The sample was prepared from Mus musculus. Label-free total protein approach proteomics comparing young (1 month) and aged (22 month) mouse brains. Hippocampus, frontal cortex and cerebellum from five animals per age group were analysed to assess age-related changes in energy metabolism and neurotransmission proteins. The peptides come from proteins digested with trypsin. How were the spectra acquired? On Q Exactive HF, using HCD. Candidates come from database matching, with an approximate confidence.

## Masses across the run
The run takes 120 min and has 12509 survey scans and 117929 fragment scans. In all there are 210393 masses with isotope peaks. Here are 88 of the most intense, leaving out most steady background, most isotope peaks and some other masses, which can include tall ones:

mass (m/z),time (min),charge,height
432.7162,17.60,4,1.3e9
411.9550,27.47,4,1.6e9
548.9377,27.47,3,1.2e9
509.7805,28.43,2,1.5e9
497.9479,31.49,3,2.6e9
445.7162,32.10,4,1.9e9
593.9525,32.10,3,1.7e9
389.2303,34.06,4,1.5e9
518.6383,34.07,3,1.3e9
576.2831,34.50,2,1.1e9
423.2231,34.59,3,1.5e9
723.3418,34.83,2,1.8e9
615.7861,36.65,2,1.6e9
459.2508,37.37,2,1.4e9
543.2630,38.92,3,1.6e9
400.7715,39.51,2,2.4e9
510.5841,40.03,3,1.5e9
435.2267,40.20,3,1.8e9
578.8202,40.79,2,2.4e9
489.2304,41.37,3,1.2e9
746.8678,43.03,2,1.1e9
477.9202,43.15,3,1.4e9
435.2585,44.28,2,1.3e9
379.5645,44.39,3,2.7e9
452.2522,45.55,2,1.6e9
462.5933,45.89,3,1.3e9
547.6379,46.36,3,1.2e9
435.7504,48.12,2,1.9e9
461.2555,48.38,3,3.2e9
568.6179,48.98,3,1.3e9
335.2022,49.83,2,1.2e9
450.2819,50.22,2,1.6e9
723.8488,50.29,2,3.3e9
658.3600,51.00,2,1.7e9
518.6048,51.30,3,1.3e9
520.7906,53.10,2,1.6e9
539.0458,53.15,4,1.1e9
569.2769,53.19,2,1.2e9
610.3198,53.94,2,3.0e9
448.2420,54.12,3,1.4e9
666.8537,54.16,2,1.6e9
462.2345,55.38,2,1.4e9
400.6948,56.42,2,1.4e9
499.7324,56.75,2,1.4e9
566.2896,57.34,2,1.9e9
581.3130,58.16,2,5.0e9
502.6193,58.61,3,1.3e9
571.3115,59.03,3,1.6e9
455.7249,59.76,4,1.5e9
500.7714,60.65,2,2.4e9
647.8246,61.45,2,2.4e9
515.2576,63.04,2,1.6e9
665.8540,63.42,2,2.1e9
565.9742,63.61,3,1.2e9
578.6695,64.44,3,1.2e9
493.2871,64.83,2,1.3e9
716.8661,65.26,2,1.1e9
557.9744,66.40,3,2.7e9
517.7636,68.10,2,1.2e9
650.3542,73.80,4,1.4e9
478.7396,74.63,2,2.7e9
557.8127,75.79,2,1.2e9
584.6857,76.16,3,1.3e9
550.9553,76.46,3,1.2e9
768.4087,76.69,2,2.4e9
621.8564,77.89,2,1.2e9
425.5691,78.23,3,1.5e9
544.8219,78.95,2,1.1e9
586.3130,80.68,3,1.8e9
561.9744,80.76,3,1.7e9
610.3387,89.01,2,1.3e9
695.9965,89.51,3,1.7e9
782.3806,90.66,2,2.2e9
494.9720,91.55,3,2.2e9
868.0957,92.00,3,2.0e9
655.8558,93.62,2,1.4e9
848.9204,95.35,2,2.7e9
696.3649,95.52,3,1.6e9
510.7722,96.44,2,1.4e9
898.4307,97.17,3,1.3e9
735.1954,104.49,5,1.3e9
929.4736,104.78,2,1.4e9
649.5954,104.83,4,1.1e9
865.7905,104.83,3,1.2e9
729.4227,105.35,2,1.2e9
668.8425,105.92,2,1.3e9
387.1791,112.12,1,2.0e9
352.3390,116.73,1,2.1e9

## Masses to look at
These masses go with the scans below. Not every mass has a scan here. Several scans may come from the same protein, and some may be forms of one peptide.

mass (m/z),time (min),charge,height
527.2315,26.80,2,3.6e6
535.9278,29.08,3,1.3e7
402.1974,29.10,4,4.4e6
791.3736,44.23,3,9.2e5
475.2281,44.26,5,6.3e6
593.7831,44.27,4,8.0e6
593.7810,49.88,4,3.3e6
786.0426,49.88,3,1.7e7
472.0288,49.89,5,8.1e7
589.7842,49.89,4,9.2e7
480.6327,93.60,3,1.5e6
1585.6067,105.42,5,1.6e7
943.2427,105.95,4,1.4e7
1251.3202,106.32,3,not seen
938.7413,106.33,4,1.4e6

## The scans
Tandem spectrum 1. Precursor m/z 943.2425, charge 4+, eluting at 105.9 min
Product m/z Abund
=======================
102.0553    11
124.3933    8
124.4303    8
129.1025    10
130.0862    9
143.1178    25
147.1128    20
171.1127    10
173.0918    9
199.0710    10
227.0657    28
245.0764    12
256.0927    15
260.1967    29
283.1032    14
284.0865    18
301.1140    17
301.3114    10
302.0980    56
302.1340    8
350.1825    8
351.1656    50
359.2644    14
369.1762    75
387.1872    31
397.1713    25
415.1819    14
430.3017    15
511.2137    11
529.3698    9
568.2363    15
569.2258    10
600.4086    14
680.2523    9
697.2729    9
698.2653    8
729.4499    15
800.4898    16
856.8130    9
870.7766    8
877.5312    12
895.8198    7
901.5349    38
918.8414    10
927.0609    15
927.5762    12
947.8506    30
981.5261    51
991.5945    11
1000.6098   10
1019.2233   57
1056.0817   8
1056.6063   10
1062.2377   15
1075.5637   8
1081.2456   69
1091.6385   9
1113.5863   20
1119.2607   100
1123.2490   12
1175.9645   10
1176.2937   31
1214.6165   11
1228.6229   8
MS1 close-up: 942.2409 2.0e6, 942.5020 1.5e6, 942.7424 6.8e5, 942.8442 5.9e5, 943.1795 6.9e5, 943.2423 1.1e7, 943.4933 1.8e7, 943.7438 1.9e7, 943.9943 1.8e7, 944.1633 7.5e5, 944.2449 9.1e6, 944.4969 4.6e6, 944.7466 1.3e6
Fragment ions:
147.1128  y1+
260.1967  y2+
359.2644  y3+
430.3017  y4+
529.3698  y5+
600.4086  y6+
729.4499  y7+
800.4898  y8+
901.5349  y9+
1000.6098  y10+
877.5312  y17++
927.0609  y18++
991.5945  y19++
856.8130  y24+++
918.8414  y26+++
947.8506  y27+++
981.5261  y28+++
1019.2233  y29+++
1062.2377  y30+++
1081.2456  y31+++
1119.2607  y32+++
1175.9645  y34+++
245.0764  b2+
302.0980  b3+
415.1819  b4+
129.1025  y1-H2O+
130.0862  y1-NH3+
227.0657  b2-H2O+
284.0865  b3-H2O+
397.1713  b4-H2O+
511.2137  b5-H2O+
568.2363  b6-H2O+
569.2258  b6-NH3+
697.2729  b7-H2O+
698.2653  b7-NH3+
102.0553  a1+
387.1872  a4+
143.1178  int(GI-CO)
171.1127  int(GI)
173.0918  int(TA)
283.1032  int(NGE-H2O)
301.1140  int(NGE)
302.1340  int(ETA)
1176.2937  y34+++ isotope
Proposed peptide: EN(deam)GINGELTSADRETAEEVSARIVQVVTAEAVAVLK
Confidence in the match: 0.95
Protein: Microtubule-associated protein 2 (Map2, P20357)

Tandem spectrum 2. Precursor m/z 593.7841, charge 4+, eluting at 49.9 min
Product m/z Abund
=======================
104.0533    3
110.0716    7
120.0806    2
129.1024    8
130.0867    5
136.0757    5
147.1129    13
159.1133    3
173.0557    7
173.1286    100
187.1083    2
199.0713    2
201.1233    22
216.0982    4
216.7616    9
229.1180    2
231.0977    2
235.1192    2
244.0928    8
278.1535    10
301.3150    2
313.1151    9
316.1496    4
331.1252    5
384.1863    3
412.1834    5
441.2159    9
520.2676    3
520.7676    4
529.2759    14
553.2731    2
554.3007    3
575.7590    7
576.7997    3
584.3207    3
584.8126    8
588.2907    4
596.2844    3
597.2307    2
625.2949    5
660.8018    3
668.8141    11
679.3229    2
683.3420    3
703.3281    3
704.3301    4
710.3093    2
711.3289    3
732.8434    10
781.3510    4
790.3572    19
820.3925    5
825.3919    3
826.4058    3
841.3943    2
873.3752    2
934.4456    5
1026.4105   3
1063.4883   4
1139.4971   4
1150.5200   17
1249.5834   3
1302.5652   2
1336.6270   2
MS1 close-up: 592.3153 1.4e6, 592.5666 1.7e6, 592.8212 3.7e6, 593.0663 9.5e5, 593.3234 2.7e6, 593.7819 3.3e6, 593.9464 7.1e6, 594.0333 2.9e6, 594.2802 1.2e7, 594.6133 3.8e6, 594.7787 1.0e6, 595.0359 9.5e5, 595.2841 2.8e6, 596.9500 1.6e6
Fragment ions:
147.1129  y1+
278.1535  y2+
825.3919  y7+
596.2844  y11++
660.8018  y12++
711.3289  y13++
129.1024  y1-H2O+
130.0867  y1-NH3+
104.0533  M immonium
110.0716  H immonium
Proposed peptide: APHWTSASLTEAAAH(ox)PHSPEMK
Confidence in the match: 0.15
Also possible: APHWTSASLTEAAAHPH(ox)SPEMK - 0.05; APHWTSASLTEAAAHP(ox)HSPEMK - 0.05; APHWTSASLTEAAAHPHSP(ox)EMK - 0.05
Protein: Microtubule-associated protein 2 (Map2, P20357), if the peptide is right

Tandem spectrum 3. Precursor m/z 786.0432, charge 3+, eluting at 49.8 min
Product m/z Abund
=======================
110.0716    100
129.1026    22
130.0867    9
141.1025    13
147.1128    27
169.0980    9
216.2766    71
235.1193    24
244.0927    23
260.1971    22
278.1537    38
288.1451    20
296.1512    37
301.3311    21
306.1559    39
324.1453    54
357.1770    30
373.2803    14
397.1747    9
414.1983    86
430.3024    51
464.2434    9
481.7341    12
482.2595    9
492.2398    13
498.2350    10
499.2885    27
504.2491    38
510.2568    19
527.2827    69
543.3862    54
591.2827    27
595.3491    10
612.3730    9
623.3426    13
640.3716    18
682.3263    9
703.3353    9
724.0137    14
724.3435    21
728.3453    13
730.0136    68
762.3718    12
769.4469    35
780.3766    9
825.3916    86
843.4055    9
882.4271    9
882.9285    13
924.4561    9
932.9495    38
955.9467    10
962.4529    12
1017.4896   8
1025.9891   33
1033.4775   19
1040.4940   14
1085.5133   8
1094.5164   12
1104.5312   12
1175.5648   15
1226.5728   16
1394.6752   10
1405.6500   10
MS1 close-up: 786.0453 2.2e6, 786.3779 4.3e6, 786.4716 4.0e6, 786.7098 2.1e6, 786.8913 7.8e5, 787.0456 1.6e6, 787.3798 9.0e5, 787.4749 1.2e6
Fragment ions:
147.1128  y1+
278.1537  y2+
504.2491  y4+
591.2827  y5+
728.3453  y6+
825.3916  y7+
962.4529  y8+
481.7341  y8++
1033.4775  y9+
1104.5312  y10+
1175.5648  y11+
1405.6500  y13+
703.3353  y13++
882.4271  y17++
932.9495  y18++
1025.9891  y19++
1094.5164  y20++
730.0136  y20+++
169.0980  b2+
306.1559  b3+
492.2398  b4+
1394.6752  b14+
129.1026  y1-H2O+
130.0867  y1-NH3+
1017.4896  y19-NH3++
1085.5133  y20-H2O++
288.1451  b3-H2O+
141.1025  a2+
464.2434  a4+
780.3766  precursor-NH3+++
235.1193  int(PH)
296.1512  int(HW-CO)
324.1453  int(HW)
110.0716  H immonium
882.9285  y17++ isotope
Proposed peptide: APHWTSASLTEAAAHPHSPEMK
Confidence in the match: 0.99
Protein: Microtubule-associated protein 2 (Map2, P20357)

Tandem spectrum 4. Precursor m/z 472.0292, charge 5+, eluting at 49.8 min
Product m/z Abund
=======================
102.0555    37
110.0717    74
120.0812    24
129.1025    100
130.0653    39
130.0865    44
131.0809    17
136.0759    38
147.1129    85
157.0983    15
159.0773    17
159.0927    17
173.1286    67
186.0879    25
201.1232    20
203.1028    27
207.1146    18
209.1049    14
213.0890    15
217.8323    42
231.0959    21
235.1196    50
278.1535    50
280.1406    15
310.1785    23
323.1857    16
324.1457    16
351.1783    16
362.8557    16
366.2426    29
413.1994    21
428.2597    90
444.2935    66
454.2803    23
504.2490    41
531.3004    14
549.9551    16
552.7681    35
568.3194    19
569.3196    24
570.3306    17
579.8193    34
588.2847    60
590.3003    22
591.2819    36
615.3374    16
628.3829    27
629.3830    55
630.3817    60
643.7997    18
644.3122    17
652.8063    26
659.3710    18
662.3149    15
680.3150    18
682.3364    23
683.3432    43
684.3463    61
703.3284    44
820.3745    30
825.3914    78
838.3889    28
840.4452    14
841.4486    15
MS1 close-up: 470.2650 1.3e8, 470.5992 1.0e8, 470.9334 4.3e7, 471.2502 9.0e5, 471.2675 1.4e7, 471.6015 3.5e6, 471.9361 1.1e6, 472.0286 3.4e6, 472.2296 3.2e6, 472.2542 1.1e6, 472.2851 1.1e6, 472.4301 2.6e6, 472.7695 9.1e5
Same neutral mass as scan 3, at another charge and at about the same time. Recurring here: scan 3's y1+, y2+, y4+, y5+, y7+ and y13++.
Fragment ions:
147.1129  y1+
278.1535  y2+
504.2490  y4+
591.2819  y5+
825.3914  y7+
413.1994  y7++
552.7681  y10++
588.2847  y11++
652.8063  y12++
703.3284  y13++
680.3150  b6+
838.3889  b8+
662.3149  b13++
129.1025  y1-H2O+
130.0865  y1-NH3+
643.7997  y12-H2O++
820.3745  b8-H2O+
280.1406  int(AAH)
351.1783  int(AAAH)
102.0555  E immonium
110.0717  H immonium
159.0927  W immonium
Proposed peptide: APHWTSASLTEAAAHPHSPEMK
Confidence in the match: 0.99
Protein: Microtubule-associated protein 2 (Map2, P20357)

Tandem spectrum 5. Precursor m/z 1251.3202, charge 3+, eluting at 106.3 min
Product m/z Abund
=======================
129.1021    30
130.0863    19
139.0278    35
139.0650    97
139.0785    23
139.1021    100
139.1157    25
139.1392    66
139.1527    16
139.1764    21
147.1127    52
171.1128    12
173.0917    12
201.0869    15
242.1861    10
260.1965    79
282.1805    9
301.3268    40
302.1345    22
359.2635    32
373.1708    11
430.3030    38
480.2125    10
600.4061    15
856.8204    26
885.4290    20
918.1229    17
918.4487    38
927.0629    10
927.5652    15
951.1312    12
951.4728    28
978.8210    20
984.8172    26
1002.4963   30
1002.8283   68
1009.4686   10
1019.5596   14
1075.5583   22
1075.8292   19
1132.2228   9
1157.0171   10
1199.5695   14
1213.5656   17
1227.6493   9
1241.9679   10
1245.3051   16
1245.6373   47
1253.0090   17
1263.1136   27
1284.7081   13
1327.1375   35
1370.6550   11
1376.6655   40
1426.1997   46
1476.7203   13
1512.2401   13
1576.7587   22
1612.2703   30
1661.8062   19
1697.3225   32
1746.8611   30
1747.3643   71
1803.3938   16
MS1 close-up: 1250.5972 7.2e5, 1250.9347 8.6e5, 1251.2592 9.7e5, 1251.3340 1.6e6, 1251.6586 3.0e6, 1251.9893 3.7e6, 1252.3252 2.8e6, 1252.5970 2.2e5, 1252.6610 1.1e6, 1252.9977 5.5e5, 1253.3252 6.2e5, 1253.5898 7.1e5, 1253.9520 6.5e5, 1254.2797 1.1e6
Fragment ions:
147.1127  y1+
260.1965  y2+
359.2635  y3+
430.3030  y4+
600.4061  y6+
927.0629  y18++
1284.7081  y24++
1157.0171  b22++
1213.5656  b23++
1263.1136  b24++
1327.1375  b25++
1376.6655  b26++
1426.1997  b27++
1476.7203  b28++
1512.2401  b29++
1576.7587  b30++
1612.2703  b31++
1661.8062  b32++
1697.3225  b33++
1746.8611  b34++
1803.3938  b35++
129.1021  y1-H2O+
130.0863  y1-NH3+
242.1861  y2-H2O+
1245.3051  precursor-H2O+++
1245.6373  precursor-NH3+++
302.1345  int(ETA)
373.1708  int(TAEA)
927.5652  y18++ isotope
1747.3643  b34++ isotope
Proposed peptide: ENGIN(-nh3)GELTSADRETAEEVSARIVQVVTAEAVAVLK
Confidence in the match: 0.20
Also possible: EN(-nh3)GINGELTSADRETAEEVSARIVQVVTAEAVAVLK - 0.15
Protein: Microtubule-associated protein 2 (Map2, P20357), if the peptide is right

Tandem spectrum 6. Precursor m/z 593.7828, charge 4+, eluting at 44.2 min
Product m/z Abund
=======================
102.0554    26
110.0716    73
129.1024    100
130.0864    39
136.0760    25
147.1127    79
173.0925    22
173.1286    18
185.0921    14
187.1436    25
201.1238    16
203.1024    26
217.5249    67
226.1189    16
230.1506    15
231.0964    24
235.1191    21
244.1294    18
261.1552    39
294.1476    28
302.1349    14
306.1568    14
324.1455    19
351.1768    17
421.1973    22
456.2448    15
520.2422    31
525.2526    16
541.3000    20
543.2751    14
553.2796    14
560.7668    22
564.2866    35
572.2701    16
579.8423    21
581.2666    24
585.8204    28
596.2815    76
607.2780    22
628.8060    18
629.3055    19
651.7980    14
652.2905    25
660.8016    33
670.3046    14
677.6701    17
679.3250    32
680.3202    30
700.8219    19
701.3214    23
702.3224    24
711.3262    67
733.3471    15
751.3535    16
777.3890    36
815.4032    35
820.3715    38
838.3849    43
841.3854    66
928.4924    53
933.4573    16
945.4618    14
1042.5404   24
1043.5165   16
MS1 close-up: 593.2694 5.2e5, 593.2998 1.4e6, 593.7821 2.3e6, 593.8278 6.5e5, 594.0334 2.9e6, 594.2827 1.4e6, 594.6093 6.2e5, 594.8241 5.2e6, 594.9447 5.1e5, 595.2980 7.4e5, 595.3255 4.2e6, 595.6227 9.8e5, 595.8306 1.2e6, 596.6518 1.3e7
Compared with scan 4, this peptide measures about 15.99 Da heavier. Shared peaks include that scan's b6+, b8+ and y1+. Moved by the same mass, divided by the ion's charge: scan 4's y2+ to 294.1476, y4+ to 520.2422, y5+ to 607.2780, y7+ to 841.3854, y7++ to 421.1973.
Fragment ions:
147.1127  y1+
294.1476  y2+
520.2422  y4+
607.2780  y5+
841.3854  y7+
421.1973  y7++
525.2526  y9++
560.7668  y10++
596.2815  y11++
660.8016  y12++
711.3262  y13++
306.1568  b3+
680.3202  b6+
751.3535  b7+
838.3849  b8+
129.1024  y1-H2O+
130.0864  y1-NH3+
230.1506  y2-CH4SO+
456.2448  y4-CH4SO+
543.2751  y5-CH4SO+
777.3890  y7-CH4SO+
564.2866  y11-CH4SO++
628.8060  y12-CH4SO++
651.7980  y12-H2O++
652.2905  y12-NH3++
679.3250  y13-CH4SO++
702.3224  y13-H2O++
733.3471  b7-H2O+
820.3715  b8-H2O+
933.4573  b9-H2O+
173.1286  int(SL-CO)
185.0921  int(SP)
201.1238  int(SL)
203.1024  int(TE-CO)
231.0964  int(TE)
235.1191  int(PH)
302.1349  int(TEA)
324.1455  int(HW)
351.1768  int(AAAH)
102.0554  E immonium
110.0716  H immonium
629.3055  y12-CH4SO++ isotope
Proposed peptide: APHWTSASLTEAAAHPHSPEM(ox)K
Confidence in the match: 0.99
Protein: Microtubule-associated protein 2 (Map2, P20357)

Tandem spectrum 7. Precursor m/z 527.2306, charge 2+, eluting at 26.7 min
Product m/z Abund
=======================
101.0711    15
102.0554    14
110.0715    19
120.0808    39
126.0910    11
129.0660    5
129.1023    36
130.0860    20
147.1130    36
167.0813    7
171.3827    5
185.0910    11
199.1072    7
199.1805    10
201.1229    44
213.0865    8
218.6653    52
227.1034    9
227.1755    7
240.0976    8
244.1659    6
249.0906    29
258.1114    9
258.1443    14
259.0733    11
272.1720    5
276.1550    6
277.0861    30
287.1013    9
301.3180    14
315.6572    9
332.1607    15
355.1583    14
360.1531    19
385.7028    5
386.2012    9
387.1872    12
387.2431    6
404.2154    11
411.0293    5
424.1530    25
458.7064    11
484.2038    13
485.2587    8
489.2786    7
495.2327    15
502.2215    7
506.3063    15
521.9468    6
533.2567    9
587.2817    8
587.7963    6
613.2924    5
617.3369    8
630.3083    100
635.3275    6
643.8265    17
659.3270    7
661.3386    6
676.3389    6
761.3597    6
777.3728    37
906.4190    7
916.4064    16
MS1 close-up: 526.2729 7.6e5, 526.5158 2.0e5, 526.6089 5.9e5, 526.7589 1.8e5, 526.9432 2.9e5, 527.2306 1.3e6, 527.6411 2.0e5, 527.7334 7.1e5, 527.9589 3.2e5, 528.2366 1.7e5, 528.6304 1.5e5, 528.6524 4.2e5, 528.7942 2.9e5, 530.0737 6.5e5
Fragment ions:
147.1130  y1+
276.1550  y2+
404.2154  y3+
533.2567  y4+
630.3083  y5+
315.6572  y5++
777.3728  y6+
906.4190  y7+
277.0861  b2+
424.1530  b3+
129.1023  y1-H2O+
130.0860  y1-NH3+
258.1443  y2-H2O+
386.2012  y3-H2O+
387.1872  y3-NH3+
213.0865  b2-CH4SO+
259.0733  b2-H2O+
360.1531  b3-CH4SO+
249.0906  a2+
495.2327  precursor-CH4SO++
199.1072  int(PE-CO)
227.1034  int(PE)
355.1583  int(PEQ)
484.2038  int(PEQE)
101.0711  Q immonium
102.0554  E immonium
120.0808  F immonium
Proposed peptide: M(ox)EFPEQEK
Confidence in the match: 0.99
Protein: Microtubule-associated protein 2 (Map2, P20357)

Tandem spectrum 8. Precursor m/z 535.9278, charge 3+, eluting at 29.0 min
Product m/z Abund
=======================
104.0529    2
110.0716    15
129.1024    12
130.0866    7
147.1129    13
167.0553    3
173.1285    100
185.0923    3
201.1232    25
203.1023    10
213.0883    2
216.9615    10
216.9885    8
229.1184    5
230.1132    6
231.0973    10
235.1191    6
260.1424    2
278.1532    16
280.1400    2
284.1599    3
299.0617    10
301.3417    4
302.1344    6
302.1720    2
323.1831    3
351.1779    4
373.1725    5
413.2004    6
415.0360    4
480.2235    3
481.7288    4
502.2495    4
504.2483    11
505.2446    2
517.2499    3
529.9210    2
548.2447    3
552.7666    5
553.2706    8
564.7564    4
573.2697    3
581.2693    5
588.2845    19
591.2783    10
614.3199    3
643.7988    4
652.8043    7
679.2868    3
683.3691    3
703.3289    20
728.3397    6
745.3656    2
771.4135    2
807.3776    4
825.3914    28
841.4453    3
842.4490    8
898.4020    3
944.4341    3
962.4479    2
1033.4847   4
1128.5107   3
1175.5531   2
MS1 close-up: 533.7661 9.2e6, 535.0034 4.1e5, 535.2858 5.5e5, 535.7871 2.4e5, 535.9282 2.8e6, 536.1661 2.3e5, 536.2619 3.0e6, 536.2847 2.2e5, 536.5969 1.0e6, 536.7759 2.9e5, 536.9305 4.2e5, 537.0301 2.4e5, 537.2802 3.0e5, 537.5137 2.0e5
Relative to scan 3, this peptide measures about 750.35 Da lighter. The peaks in common include scan 3's y5+, y6+, y7+, y8+, y8++, y9+, y11+ and y13++.
Fragment ions:
147.1129  y1+
278.1532  y2+
504.2483  y4+
591.2783  y5+
728.3397  y6+
825.3914  y7+
413.2004  y7++
962.4479  y8+
481.7288  y8++
1033.4847  y9+
517.2499  y9++
552.7666  y10++
1175.5531  y11+
588.2845  y11++
652.8043  y12++
703.3289  y13++
201.1232  b2+
302.1720  b3+
502.2495  b5+
129.1024  y1-H2O+
130.0866  y1-NH3+
260.1424  y2-H2O+
573.2697  y5-H2O+
807.3776  y7-H2O+
944.4341  y8-H2O+
643.7988  y12-H2O++
284.1599  b3-H2O+
173.1285  a2+
529.9210  precursor-H2O+++
185.0923  int(SP)
203.1023  int(TE-CO)
213.0883  int(TE-H2O)
231.0973  int(TE)
235.1191  int(HP)
280.1400  int(AAH)
302.1344  int(TEA)
351.1779  int(AAAH)
373.1725  int(TEAA)
548.2447  int(PHSPE)
679.2868  int(PHSPEM)
104.0529  M immonium
110.0716  H immonium
Proposed peptide: SLTEAAAHPHSPEMK
Confidence in the match: 0.99
Protein: Microtubule-associated protein 2 (Map2, P20357)

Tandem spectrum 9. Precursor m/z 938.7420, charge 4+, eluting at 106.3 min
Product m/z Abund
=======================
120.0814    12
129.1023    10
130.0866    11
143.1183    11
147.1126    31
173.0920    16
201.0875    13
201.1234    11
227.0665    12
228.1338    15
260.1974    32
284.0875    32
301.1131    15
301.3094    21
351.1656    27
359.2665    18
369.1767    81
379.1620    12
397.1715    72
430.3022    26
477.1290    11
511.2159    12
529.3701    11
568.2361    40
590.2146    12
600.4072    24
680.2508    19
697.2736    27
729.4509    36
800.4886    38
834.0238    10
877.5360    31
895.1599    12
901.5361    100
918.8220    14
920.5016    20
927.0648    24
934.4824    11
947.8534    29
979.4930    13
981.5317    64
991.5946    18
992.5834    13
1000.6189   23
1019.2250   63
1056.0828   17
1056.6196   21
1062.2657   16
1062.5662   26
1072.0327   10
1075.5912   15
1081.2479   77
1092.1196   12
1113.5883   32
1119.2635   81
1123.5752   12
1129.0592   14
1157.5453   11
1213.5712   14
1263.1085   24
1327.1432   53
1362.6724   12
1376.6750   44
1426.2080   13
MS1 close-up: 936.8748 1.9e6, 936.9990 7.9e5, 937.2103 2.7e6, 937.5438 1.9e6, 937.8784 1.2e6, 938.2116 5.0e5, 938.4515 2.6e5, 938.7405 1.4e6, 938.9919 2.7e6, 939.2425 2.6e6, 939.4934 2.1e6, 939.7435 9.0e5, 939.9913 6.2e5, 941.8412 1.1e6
Against scan 1, the neutral mass is about 18.00 Da lighter. Shared peaks include that scan's y17++, y18++, y19++, y27+++, y28+++, y29+++, y31+++ and y32+++. Shifted by that mass: scan 1's b3+ to 284.0875, b4+ to 397.1715.
Fragment ions:
147.1126  y1+
260.1974  y2+
359.2665  y3+
430.3022  y4+
529.3701  y5+
600.4072  y6+
729.4509  y7+
800.4886  y8+
901.5361  y9+
877.5360  y17++
927.0648  y18++
991.5946  y19++
895.1599  y25+++
947.8534  y27+++
981.5317  y28+++
1019.2250  y29+++
1081.2479  y31+++
1119.2635  y32+++
227.0665  b2+
284.0875  b3+
397.1715  b4+
511.2159  b5+
568.2361  b6+
697.2736  b7+
1213.5712  b23++
1263.1085  b24++
1327.1432  b25++
1376.6750  b26++
1426.2080  b27++
129.1023  y1-H2O+
130.0866  y1-NH3+
379.1620  b4-H2O+
680.2508  b7-NH3+
369.1767  a4+
934.4824  precursor-NH3++++
173.0920  int(TA)
201.0875  int(AE)
201.1234  int(VT)
228.1338  int(IN)
301.1131  int(NGE)
Proposed peptide: EN(-nh3)GINGELTSADRETAEEVSARIVQVVTAEAVAVLK
Confidence in the match: 0.70
Protein: Microtubule-associated protein 2 (Map2, P20357), if the peptide is right

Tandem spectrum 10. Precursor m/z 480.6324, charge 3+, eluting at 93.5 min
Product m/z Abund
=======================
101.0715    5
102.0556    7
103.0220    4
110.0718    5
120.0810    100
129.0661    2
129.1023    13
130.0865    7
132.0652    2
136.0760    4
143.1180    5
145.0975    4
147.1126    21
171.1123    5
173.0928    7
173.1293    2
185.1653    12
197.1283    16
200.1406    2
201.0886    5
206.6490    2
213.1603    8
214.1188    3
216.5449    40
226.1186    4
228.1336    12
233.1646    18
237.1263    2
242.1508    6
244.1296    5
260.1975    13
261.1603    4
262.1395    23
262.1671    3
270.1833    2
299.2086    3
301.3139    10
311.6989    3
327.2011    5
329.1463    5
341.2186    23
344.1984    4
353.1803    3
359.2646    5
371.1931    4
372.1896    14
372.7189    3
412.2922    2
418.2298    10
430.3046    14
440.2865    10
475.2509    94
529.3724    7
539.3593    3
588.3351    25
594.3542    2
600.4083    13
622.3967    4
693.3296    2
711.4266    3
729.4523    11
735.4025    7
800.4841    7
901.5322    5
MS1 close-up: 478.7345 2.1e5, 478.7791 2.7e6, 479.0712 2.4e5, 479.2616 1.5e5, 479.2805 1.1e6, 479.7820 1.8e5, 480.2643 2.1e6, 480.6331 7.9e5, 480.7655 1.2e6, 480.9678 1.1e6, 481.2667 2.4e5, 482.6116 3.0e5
Against scan 1, this peptide measures about 2330.07 Da lighter. The peaks in common include that scan's y2+, y3+, y4+, y5+, y6+, y7+, y8+ and y9+.
Fragment ions:
147.1126  y1+
260.1975  y2+
359.2646  y3+
430.3046  y4+
529.3724  y5+
600.4083  y6+
729.4523  y7+
800.4841  y8+
901.5322  y9+
213.1603  b2+
341.2186  b3+
440.2865  b4+
539.3593  b5+
129.1023  y1-H2O+
130.0865  y1-NH3+
412.2922  y4-H2O+
622.3967  b6-H2O+
185.1653  a2+
242.1508  int(AVA)
270.1833  int(VAV)
327.2011  int(VQV)
371.1931  int(AEAV)
101.0715  Q immonium
102.0556  E immonium
Proposed peptide: IVQVVTAEAVAVLK
Confidence in the match: 0.99
Protein: Microtubule-associated protein 2 (Map2, P20357)

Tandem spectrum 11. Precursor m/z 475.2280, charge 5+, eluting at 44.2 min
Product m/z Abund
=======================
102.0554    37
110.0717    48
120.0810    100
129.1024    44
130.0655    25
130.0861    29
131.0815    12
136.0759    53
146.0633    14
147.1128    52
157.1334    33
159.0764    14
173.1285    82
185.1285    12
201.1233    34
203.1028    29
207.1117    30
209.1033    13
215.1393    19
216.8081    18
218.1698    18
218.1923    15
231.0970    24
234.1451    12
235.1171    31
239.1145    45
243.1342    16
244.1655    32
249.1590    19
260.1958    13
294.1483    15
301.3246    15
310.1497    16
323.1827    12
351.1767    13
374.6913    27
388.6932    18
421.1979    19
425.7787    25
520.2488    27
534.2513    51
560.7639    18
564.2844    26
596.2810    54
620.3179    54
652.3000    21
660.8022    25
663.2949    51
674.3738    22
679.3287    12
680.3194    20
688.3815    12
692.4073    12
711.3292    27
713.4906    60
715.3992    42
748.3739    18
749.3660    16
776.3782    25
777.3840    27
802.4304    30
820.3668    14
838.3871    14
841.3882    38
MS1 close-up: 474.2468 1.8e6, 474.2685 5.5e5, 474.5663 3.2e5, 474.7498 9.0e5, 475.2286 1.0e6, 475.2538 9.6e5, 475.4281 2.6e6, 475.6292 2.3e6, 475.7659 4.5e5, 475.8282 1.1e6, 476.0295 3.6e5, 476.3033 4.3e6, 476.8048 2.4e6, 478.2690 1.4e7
Same neutral mass as scan 6, in a different charge state and at about the same time. Recurring here: that scan's y2+, y4+, y7+, y7++, y10++, y11++, y12++ and y13++.
Fragment ions:
147.1128  y1+
294.1483  y2+
520.2488  y4+
841.3882  y7+
421.1979  y7++
560.7639  y10++
596.2810  y11++
660.8022  y12++
711.3292  y13++
680.3194  b6+
838.3871  b8+
129.1024  y1-H2O+
130.0861  y1-NH3+
564.2844  y11-CH4SO++
679.3287  y13-CH4SO++
820.3668  b8-H2O+
351.1767  int(AAAH)
102.0554  E immonium
110.0717  H immonium
Proposed peptide: APHWTSASLTEAAAHPHSPEM(ox)K
Confidence in the match: 0.90
Protein: Microtubule-associated protein 2 (Map2, P20357)

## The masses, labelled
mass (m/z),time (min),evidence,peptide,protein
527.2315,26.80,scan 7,M(ox)EFPEQEK,Map2
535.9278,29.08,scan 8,SLTEAAAHPHSPEMK,Map2
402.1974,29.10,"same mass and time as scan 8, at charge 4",SLTEAAAHPHSPEMK,Map2
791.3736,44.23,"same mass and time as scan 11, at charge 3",APHWTSASLTEAAAHPHSPEM(ox)K,Map2
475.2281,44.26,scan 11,APHWTSASLTEAAAHPHSPEM(ox)K,Map2
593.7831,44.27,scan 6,APHWTSASLTEAAAHPHSPEM(ox)K,Map2
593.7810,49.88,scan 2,APHWTSASLTEAAAH(ox)PHSPEMK (only a guess),"Map2, if the peptide is right"
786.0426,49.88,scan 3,APHWTSASLTEAAAHPHSPEMK,Map2
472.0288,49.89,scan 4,APHWTSASLTEAAAHPHSPEMK,Map2
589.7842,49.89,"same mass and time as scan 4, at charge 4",APHWTSASLTEAAAHPHSPEMK,Map2
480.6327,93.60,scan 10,IVQVVTAEAVAVLK,Map2
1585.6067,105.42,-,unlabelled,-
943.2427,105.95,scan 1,EN(deam)GINGELTSADRETAEEVSARIVQVVTAEAVAVLK,Map2
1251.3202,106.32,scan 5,ENGIN(-nh3)GELTSADRETAEEVSARIVQVVTAEAVAVLK (only a guess),"Map2, if the peptide is right"
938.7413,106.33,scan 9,EN(-nh3)GINGELTSADRETAEEVSARIVQVVTAEAVAVLK (uncertain),"Map2, if the peptide is right"

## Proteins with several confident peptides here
- Scans 1, 3, 4, 6, 7, 8, 10 and 11: 5 peptides of Microtubule-associated protein 2 (Map2, P20357). These scans cover residues 11-32, 72-107 and 159-166 of its 1828 residues. Scans 2, 5 and 9 may belong here too.